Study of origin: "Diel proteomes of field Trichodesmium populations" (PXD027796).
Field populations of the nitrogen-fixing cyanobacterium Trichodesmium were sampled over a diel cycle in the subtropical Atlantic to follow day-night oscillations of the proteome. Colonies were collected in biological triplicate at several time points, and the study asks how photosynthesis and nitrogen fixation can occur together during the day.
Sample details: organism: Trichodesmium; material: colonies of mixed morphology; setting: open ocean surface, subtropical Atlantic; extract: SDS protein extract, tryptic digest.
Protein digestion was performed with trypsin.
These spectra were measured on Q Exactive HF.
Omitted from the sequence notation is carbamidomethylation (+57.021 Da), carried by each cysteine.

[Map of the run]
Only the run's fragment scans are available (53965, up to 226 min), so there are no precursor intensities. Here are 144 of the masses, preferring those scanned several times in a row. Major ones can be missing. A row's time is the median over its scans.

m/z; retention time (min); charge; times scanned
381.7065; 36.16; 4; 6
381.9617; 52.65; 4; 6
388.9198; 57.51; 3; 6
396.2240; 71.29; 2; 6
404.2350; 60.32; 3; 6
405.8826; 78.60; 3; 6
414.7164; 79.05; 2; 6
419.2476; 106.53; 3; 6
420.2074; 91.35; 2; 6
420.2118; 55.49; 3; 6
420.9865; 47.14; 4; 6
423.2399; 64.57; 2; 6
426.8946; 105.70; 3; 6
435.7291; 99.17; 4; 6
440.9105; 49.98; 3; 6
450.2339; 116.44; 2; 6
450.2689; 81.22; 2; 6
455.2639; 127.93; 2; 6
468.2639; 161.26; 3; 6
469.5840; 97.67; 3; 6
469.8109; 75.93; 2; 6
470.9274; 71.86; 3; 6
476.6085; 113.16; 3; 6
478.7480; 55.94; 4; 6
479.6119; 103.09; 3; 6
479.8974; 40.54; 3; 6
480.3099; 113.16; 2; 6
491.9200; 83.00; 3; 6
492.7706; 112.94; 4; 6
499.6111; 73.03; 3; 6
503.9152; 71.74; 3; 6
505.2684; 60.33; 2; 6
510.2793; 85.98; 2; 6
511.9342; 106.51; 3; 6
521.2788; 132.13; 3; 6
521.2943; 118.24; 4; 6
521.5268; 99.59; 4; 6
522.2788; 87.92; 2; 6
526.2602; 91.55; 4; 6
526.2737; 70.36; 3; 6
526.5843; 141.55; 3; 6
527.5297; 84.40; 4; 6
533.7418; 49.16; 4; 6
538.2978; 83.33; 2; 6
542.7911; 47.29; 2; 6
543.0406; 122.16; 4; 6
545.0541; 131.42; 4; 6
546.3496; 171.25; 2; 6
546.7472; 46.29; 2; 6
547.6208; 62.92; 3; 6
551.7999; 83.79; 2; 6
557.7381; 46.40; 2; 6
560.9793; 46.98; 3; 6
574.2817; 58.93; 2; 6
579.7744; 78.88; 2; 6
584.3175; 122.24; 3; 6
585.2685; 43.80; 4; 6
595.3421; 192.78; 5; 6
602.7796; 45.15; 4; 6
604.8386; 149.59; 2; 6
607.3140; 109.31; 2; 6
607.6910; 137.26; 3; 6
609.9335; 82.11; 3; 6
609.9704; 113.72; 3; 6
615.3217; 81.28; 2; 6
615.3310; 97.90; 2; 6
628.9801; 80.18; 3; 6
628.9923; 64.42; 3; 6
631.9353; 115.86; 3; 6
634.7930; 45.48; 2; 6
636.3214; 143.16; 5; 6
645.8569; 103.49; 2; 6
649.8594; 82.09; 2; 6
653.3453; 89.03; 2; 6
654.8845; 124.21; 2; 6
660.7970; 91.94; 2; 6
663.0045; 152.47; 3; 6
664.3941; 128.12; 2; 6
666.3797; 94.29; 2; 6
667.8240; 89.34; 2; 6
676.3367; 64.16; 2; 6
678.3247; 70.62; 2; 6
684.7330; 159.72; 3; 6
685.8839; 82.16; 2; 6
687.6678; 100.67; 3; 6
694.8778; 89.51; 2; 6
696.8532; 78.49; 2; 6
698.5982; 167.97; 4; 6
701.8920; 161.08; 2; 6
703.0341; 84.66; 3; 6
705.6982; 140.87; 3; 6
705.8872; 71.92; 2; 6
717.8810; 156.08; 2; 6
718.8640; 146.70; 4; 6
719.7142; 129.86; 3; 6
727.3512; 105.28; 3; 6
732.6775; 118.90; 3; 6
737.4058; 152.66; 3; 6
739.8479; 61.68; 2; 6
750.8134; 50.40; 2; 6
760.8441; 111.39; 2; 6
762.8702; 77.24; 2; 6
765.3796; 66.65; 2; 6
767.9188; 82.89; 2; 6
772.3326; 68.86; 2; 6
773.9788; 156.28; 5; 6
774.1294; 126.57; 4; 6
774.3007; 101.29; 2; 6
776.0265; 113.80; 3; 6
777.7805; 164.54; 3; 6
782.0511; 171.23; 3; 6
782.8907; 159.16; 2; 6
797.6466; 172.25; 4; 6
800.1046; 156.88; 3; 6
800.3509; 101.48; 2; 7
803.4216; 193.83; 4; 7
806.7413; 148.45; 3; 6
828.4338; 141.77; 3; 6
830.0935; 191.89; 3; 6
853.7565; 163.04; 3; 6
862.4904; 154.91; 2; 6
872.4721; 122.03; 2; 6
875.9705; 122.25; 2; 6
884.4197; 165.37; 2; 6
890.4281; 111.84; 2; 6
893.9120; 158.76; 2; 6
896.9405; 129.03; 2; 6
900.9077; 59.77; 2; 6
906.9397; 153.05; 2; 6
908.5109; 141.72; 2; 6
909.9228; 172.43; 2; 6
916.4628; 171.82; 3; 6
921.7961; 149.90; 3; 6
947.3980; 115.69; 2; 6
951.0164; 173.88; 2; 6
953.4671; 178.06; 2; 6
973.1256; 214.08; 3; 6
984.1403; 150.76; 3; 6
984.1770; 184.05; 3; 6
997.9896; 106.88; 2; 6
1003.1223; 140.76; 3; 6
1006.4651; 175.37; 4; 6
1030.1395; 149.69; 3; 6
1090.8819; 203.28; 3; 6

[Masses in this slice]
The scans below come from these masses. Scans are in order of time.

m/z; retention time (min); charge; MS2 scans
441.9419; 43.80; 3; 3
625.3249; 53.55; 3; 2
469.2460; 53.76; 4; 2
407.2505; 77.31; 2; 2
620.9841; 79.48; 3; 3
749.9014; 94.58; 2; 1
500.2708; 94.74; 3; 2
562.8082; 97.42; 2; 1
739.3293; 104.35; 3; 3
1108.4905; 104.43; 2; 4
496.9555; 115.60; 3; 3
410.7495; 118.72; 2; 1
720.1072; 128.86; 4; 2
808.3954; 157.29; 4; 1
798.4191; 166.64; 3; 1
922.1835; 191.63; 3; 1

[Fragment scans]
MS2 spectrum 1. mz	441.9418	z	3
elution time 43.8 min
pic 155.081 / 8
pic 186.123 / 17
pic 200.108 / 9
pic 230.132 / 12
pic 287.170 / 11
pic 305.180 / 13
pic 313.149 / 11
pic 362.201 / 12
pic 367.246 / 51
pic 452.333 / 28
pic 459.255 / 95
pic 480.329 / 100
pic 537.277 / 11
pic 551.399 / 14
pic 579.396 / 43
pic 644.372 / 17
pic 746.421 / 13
Assigned peaks:
y3 +TGK: 305.18
y4 +G: 362.20
y5 +P: 459.26
y5^2: 230.13
y7 +GK: 644.37
b3 +RPL: 367.25
b4 +L: 480.33
b5 +V: 579.40
y2-H2O: 186.12
y3-H2O: 287.17
a4: 452.33
a5: 551.40
int PG: 155.08
int PGTG: 313.15
Match: RPLLVTGKPGTGK
Match confidence: 0.99

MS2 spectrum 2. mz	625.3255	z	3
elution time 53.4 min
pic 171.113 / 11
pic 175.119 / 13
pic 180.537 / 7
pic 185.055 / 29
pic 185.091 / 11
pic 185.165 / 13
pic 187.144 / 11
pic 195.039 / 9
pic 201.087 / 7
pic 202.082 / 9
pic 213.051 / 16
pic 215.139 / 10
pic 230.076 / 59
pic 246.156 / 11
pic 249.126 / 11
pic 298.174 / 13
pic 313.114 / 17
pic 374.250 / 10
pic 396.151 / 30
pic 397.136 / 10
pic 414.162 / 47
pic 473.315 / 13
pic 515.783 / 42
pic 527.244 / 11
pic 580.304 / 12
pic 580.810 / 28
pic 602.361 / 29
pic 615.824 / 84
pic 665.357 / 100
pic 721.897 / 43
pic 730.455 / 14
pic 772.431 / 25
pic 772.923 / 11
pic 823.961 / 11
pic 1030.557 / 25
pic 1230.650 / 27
Assigned peaks:
y1 +R: 175.12
y2 +A: 246.16
y3 +K: 374.25
y4 +V: 473.32
y5 +E: 602.36
y6 +K: 730.46
y9 +GNE: 1030.56
y9^2: 515.78
y10^2 +E: 580.30
y11 +A: 1230.65
y11^2: 615.82
y12^2 +V: 665.36
y13^2 +I: 721.90
y14^2 +T: 772.43
b2 +DN: 230.08
b2-NH3: 213.05
b3-H2O: 313.11
b4-H2O: 414.16
b5-H2O: 527.24
a2: 202.08
int VA: 171.11
int TI-CO: 187.14
int AE: 201.09
int TI: 215.14
Match: DNTTIVAEGNEKEVKAR
Match confidence: 0.99

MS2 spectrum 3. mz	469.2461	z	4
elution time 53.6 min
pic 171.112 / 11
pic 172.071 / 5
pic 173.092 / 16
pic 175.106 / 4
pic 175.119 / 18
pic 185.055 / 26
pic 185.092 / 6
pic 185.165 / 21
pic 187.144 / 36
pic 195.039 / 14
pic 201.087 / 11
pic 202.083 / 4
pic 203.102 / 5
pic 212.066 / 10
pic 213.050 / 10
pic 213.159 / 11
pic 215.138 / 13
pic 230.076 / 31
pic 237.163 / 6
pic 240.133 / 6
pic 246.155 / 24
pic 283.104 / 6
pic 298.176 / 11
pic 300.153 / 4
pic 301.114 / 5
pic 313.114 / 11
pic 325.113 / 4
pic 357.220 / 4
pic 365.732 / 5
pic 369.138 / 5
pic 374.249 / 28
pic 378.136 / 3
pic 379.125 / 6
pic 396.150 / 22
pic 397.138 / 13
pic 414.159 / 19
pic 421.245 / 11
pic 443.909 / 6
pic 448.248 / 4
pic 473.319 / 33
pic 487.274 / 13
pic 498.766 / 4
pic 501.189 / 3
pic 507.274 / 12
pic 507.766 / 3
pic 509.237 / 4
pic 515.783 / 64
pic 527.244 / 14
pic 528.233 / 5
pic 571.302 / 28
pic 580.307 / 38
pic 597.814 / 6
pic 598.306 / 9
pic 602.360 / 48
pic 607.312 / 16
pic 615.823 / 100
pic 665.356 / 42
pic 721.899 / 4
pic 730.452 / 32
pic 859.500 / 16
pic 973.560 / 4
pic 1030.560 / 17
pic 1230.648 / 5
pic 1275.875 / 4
Same neutral mass as scan 2, in a different charge state and at about the same time. Shared peaks include that scan's y6, y9, y9^2, y10^2, y11, y11^2, y12^2 and y13^2.
Assigned peaks:
y1 +R: 175.12
y2 +A: 246.16
y3 +K: 374.25
y4 +V: 473.32
y4^2: 237.16
y5 +E: 602.36
y6 +K: 730.45
y6^2: 365.73
y7 +E: 859.50
y8^2 +N: 487.27
y9 +G: 1030.56
y9^2: 515.78
y10^2 +E: 580.31
y11 +A: 1230.65
y11^2: 615.82
y12^2 +V: 665.36
y12^3: 443.91
y13^2 +I: 721.90
b2 +DN: 230.08
y3-NH3: 357.22
y7-H2O^2: 421.25
y9-NH3^2: 507.27
y10-H2O^2: 571.30
y11-NH3^2: 607.31
b2-H2O: 212.07
b2-NH3: 213.05
b3-H2O: 313.11
b4-H2O: 414.16
b5-H2O: 527.24
b5-NH3: 528.23
a2: 202.08
int VA: 171.11
int GN: 172.07
int AE-CO: 173.09
int TT-CO: 175.11
int TT-H2O: 185.09
int IV-CO: 185.17
int TI-CO: 187.14
int AE: 201.09
int TT: 203.10
int IV: 213.16
int TI: 215.14
int EGN-H2O: 283.10
int VAE: 300.15
int EGN: 301.11
Match: DNTTIVAEGNEKEVKAR
Match confidence: 0.99

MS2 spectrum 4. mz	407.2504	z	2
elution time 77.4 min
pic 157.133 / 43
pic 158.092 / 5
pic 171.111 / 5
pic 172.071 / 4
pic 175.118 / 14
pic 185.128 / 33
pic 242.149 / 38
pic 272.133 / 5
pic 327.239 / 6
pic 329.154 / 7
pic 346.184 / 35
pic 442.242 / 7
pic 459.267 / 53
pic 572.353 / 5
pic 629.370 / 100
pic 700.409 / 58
Assigned peaks:
y1 +R: 175.12
y3 +GN: 346.18
y4 +I: 459.27
y5 +L: 572.35
y6 +G: 629.37
y7 +A: 700.41
b2 +LA: 185.13
b3 +G: 242.15
y1-NH3: 158.09
y2-NH3: 272.13
y3-NH3: 329.15
y4-NH3: 442.24
a2: 157.13
int GL: 171.11
int GN: 172.07
Match: LAGLIGNR
Match confidence: 0.35
Competing matches: LAGILGNR (0.30); IAGLIGNR (0.30)
The I/L forms fit the peaks equally well.

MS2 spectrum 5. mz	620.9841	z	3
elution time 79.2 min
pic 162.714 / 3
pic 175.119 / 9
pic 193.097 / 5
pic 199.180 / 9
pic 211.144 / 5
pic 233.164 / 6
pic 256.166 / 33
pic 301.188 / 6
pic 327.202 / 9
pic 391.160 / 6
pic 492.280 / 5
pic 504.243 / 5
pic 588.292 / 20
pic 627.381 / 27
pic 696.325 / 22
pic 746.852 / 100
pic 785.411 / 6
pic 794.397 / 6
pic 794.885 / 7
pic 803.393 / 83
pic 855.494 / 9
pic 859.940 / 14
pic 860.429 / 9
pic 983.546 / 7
Assigned peaks:
y1 +R: 175.12
y11^2: 588.29
y13^2 +SE: 696.33
y14^2 +T: 746.85
y15^2 +L: 803.39
y16^2 +I: 859.94
b3 +AAI: 256.17
y15-NH3^2: 794.89
Match: AAILTSEGERDSAINSAR
Match confidence: 0.90

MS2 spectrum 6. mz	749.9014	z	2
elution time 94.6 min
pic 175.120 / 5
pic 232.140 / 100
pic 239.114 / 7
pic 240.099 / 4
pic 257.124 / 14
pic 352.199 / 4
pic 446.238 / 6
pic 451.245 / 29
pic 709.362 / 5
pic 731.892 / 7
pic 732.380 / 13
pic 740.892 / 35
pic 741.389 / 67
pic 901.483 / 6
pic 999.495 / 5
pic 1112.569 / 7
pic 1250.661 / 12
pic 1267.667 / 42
Assigned peaks:
y1 +R: 175.12
y2 +G: 232.14
y4 +VD: 446.24
b2 +QQ: 257.12
b6: 741.39
b11: 1267.67
y9-NH3: 999.50
y10-NH3: 1112.57
b2-H2O: 239.11
b2-NH3: 240.10
b3-H2O: 352.20
b11-NH3: 1250.66
precursor-H2O^2: 740.89
Match: QQIIEEGVRVDGR
Match confidence: 0.90

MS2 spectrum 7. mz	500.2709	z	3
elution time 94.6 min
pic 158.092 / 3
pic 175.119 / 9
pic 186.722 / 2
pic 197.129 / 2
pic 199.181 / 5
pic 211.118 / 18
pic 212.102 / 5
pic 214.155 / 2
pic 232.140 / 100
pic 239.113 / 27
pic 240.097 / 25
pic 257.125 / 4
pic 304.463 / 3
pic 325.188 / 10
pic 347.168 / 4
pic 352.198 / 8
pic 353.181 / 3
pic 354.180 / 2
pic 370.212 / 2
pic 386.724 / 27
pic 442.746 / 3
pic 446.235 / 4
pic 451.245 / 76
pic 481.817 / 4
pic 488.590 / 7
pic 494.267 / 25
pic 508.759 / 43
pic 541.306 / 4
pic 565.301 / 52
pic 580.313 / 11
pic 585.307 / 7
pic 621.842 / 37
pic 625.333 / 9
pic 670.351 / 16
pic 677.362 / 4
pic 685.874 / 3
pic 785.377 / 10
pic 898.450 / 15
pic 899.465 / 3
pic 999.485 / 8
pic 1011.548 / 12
The same neutral mass as scan 6, at another charge and at about the same time. Shared peaks include that scan's b2, y1, y2 and y4.
Assigned peaks:
y1 +R: 175.12
y2 +G: 232.14
y3 +D: 347.17
y4 +V: 446.24
y9^2: 508.76
y10^2 +I: 565.30
y11^2 +I: 621.84
y12^2 +Q: 685.87
b2 +QQ: 257.13
b3 +I: 370.21
y1-NH3: 158.09
y5-NH3: 585.31
y9-NH3: 999.49
y12-NH3^2: 677.36
b2-H2O: 239.11
b2-NH3: 240.10
b3-H2O: 352.20
b3-NH3: 353.18
b11-H2O^2: 625.33
precursor-H2O^3: 494.27
Match: QQIIEEGVRVDGR
Match confidence: 0.99

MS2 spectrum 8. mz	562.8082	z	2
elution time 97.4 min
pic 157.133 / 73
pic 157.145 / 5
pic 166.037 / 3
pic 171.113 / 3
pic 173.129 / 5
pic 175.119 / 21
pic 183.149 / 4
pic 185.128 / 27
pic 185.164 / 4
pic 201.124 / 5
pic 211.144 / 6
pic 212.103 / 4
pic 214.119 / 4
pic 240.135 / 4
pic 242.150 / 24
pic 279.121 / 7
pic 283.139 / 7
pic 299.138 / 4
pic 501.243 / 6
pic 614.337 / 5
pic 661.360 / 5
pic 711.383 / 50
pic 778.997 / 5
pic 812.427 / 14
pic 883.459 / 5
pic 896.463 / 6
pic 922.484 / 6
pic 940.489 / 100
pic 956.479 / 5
Assigned peaks:
y1 +R: 175.12
y3 +YY: 501.24
y4 +I: 614.34
y5 +P: 711.38
y6 +T: 812.43
y7 +A: 883.46
y8 +G: 940.49
b2 +AI: 185.13
b3 +G: 242.15
y8-H2O: 922.48
a2: 157.13
int IG: 171.11
int PI-CO: 183.15
int PI: 211.14
Match: AIGATPIYYR
Match confidence: 0.99

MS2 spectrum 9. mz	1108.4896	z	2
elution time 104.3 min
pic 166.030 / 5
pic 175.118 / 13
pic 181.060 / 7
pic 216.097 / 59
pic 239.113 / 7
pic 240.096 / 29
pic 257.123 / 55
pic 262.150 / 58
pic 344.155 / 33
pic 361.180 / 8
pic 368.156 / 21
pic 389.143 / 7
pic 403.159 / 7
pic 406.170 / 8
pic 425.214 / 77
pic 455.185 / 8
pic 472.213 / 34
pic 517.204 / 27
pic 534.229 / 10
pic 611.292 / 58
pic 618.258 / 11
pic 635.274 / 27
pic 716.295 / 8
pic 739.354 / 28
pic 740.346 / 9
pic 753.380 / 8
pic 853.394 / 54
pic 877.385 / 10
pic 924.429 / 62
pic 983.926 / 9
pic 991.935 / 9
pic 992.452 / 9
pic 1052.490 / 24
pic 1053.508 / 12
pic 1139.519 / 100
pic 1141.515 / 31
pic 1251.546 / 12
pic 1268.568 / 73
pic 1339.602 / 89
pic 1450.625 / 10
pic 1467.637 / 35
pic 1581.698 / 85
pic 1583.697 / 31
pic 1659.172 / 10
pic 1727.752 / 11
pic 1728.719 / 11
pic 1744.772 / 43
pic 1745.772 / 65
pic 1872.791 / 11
Assigned peaks:
y1 +R: 175.12
y2 +S: 262.15
y3 +Y: 425.21
y4 +W: 611.29
y5 +Q: 739.35
y6 +N: 853.39
y7 +A: 924.43
y8 +Q: 1052.49
y9 +S: 1139.52
y10 +Q(deam): 1268.57
y11 +A: 1339.60
y13 +NQ: 1581.70
y14 +Y: 1744.77
b2 +SQ: 216.10
b3 +Q: 344.16
b4 +Q: 472.21
b5 +Y: 635.27
b7 +NQ: 877.39
y10-NH3: 1251.55
y12-NH3: 1450.63
y14-NH3: 1727.75
y16-H2O^2: 991.94
b4-NH3: 455.19
b5-NH3: 618.26
int QQ: 257.12
int QYN: 406.17
int QQYN: 534.23
y14+i: 1745.77
Match: SQQQYNQAQ(deam)SQANQWYSR
Match confidence: 0.99

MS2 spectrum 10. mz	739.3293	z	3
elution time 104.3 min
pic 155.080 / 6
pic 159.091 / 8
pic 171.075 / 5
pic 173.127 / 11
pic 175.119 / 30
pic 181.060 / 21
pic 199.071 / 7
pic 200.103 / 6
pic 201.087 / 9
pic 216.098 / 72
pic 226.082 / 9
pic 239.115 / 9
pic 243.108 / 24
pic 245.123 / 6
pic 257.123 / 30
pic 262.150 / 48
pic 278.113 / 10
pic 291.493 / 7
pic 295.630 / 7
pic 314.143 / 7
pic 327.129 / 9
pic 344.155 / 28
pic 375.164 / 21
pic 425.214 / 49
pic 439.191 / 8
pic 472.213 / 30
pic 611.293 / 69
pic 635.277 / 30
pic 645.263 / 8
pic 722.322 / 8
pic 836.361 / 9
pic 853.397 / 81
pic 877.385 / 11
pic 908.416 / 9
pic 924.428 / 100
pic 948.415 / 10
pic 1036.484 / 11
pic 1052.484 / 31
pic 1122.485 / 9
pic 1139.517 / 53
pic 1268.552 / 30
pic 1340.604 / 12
Same neutral mass as scan 9, in a different charge state and at about the same time. Shared peaks include that scan's y2, y3, y4, y6, y7, y8, y9 and y10.
Assigned peaks:
y1 +R: 175.12
y2 +S: 262.15
y3 +Y: 425.21
y4 +W: 611.29
y6 +NQ: 853.40
y7 +A: 924.43
y8 +Q: 1052.48
y9 +S: 1139.52
y10 +Q(deam): 1268.55
b2 +SQ: 216.10
b3 +Q: 344.16
b4 +Q: 472.21
b5 +Y: 635.28
b7 +NQ: 877.39
b8 +A: 948.42
y2-NH3: 245.12
y5-NH3: 722.32
y6-NH3: 836.36
y9-NH3: 1122.49
b2-NH3: 199.07
b3-NH3: 327.13
int QA: 200.10
int AQ(deam): 201.09
int NQ: 243.11
int QQ: 257.12
int YN: 278.11
int NQA: 314.14
immonium W: 159.09
Match: SQQQYNQAQ(deam)SQANQWYSR
Match confidence: 0.85

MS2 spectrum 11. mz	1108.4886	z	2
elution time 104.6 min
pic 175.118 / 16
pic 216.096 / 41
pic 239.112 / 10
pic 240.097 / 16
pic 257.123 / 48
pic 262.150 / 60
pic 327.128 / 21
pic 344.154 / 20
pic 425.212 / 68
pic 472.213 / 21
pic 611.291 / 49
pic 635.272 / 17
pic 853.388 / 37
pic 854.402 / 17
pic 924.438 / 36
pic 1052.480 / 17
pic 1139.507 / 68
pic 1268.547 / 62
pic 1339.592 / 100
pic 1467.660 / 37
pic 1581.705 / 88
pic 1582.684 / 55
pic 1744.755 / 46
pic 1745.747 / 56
Same precursor as scan 9 and at about the same time. Recurring here: that scan's y6, y7, y8, y9, y10, y11, y13 and y14.
Assigned peaks:
y1 +R: 175.12
y2 +S: 262.15
y3 +Y: 425.21
y4 +W: 611.29
y6 +NQ: 853.39
y7 +A: 924.44
y8 +Q: 1052.48
y9 +S: 1139.51
y10 +Q(deam): 1268.55
y11 +A: 1339.59
y12 +Q: 1467.66
y13 +N: 1581.71
y14 +Y: 1744.76
b2 +SQ: 216.10
b3 +Q: 344.15
b4 +Q: 472.21
b5 +Y: 635.27
b3-NH3: 327.13
int QQ: 257.12
y14+i: 1745.75
Match: SQQQYNQAQ(deam)SQANQWYSR
Match confidence: 0.99

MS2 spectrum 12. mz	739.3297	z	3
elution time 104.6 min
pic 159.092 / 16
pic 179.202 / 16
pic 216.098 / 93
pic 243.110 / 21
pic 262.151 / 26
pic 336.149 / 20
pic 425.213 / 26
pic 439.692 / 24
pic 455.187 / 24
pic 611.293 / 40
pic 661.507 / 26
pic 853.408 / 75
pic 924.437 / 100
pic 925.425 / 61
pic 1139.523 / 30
Assigned peaks:
y2 +SR: 262.15
y3 +Y: 425.21
y4 +W: 611.29
y6 +NQ: 853.41
y7 +A: 924.44
y9 +SQ: 1139.52
b2 +SQ: 216.10
b4-NH3: 455.19
int NQ: 243.11
immonium W: 159.09
Match: SQQQYN(deam)QAQSQANQWYSR
Match confidence: 0.50
Competing matches: SQQQYNQ(deam)AQSQANQWYSR (0.10); SQQQYNQAQ(deam)SQANQWYSR (0.10); SQQ(deam)QYNQAQSQANQWYSR (0.10)

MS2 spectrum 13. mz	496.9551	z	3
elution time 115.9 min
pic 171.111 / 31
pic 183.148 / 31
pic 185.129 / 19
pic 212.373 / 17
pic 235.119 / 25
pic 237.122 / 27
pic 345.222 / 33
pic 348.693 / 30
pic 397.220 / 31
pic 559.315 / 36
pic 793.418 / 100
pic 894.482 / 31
Assigned peaks:
y3 +VAR: 345.22
y5 +VD: 559.32
y6^2 +H: 348.69
y7 +P: 793.42
y7^2: 397.22
y8 +T: 894.48
a2: 171.11
int LA: 185.13
int PH: 235.12
Match: TPILAVTPHVDVAR
Match confidence: 0.90

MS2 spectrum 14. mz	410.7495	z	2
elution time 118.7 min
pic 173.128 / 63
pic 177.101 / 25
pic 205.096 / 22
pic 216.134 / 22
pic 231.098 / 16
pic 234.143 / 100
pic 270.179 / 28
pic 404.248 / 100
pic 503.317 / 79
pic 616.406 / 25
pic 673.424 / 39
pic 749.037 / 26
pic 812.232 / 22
Assigned peaks:
y2 +SK: 234.14
y4 +GL: 404.25
y5 +V: 503.32
y6 +L: 616.41
y7 +G: 673.42
b2 +FG: 205.10
y2-H2O: 216.13
a2: 177.10
int GLV: 270.18
Match: FGLVGLSK
Match confidence: 0.99

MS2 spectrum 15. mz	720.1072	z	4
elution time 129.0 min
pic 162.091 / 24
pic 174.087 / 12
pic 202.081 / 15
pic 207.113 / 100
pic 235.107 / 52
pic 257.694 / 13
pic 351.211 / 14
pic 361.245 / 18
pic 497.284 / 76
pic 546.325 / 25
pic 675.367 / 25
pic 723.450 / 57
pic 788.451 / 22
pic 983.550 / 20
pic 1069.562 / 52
Assigned peaks:
y3 +TLK: 361.25
y5 +GQ: 546.33
y6 +E: 675.37
y7 +I: 788.45
y10 +SGH: 1069.56
b2 +FS: 235.11
a2: 207.11
int SN-CO: 174.09
int SN: 202.08
Match: FSNSETVRQLEQEM(ox)LSGHIEGQTLK
Match confidence: 0.90

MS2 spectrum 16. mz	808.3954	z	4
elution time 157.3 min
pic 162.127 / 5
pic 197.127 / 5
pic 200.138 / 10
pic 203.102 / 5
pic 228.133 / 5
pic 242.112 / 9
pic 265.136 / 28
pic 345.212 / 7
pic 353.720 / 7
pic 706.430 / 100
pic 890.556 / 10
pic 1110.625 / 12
Assigned peaks:
y6: 706.43
y6^2: 353.72
y8 +AL: 890.56
y10 +GY: 1110.63
b2 +TT: 203.10
y6-NH3^2: 345.21
b3-H2O: 242.11
int VP: 197.13
Match: TTGLVCDSGDGVSHM(ox)VPVYEGYALPHAILR
Match confidence: 0.60

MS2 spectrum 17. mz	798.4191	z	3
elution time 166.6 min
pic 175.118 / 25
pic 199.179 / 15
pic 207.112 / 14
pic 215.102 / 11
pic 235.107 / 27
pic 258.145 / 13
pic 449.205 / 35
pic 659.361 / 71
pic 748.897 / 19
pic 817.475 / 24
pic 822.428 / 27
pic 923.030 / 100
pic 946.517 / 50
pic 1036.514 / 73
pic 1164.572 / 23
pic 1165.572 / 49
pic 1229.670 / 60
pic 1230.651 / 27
Assigned peaks:
y1 +R: 175.12
y7: 817.48
y8 +E: 946.52
y11 +PSV: 1229.67
b5: 659.36
b6 +Y: 822.43
b8 +VD: 1036.51
b9 +Q: 1164.57
int VD: 215.10
Match: RFQQVYVDQPSVEDTISILR
Match confidence: 0.90

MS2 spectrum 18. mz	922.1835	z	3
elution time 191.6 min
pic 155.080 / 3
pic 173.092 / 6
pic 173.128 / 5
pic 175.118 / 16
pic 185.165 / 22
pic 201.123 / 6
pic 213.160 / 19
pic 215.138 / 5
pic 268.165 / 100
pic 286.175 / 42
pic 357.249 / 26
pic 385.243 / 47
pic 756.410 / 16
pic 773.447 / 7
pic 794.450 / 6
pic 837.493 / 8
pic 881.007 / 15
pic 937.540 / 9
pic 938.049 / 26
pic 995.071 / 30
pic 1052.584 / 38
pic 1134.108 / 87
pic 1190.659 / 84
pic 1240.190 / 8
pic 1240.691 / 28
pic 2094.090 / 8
Assigned peaks:
y1 +R: 175.12
y13^2: 773.45
y14^2 +K: 837.49
y15^2 +S: 881.01
y16^2 +L: 937.54
y17^2 +D: 995.07
y18^2 +D: 1052.58
y19^2 +Y: 1134.11
y20^2 +I: 1190.66
y21^2 +V: 1240.19
b2 +AT: 173.09
b3 +L: 286.18
b4 +V: 385.24
b2-H2O: 155.08
b3-H2O: 268.17
a4: 357.25
int LS-CO: 173.13
int LV-CO: 185.17
int LS: 201.12
int LV: 213.16
int TL: 215.14
Match: ATLVIYDDLSKQAQAYRQVSLLLR
Match confidence: 0.90

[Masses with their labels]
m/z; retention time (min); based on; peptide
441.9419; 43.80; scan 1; RPLLVTGKPGTGK
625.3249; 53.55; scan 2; DNTTIVAEGNEKEVKAR
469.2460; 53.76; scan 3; DNTTIVAEGNEKEVKAR
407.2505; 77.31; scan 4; LAGLIGNR (I or L uncertain)
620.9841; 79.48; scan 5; AAILTSEGERDSAINSAR
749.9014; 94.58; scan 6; QQIIEEGVRVDGR
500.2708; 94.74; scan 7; QQIIEEGVRVDGR
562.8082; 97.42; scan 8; AIGATPIYYR
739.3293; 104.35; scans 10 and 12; SQQQYNQAQ(deam)SQANQWYSR
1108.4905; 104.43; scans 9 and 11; SQQQYNQAQ(deam)SQANQWYSR
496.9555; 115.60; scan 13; TPILAVTPHVDVAR
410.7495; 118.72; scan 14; FGLVGLSK
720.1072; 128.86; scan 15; FSNSETVRQLEQEM(ox)LSGHIEGQTLK
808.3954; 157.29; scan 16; TTGLVCDSGDGVSHM(ox)VPVYEGYALPHAILR (uncertain)
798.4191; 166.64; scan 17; RFQQVYVDQPSVEDTISILR
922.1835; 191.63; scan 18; ATLVIYDDLSKQAQAYRQVSLLLR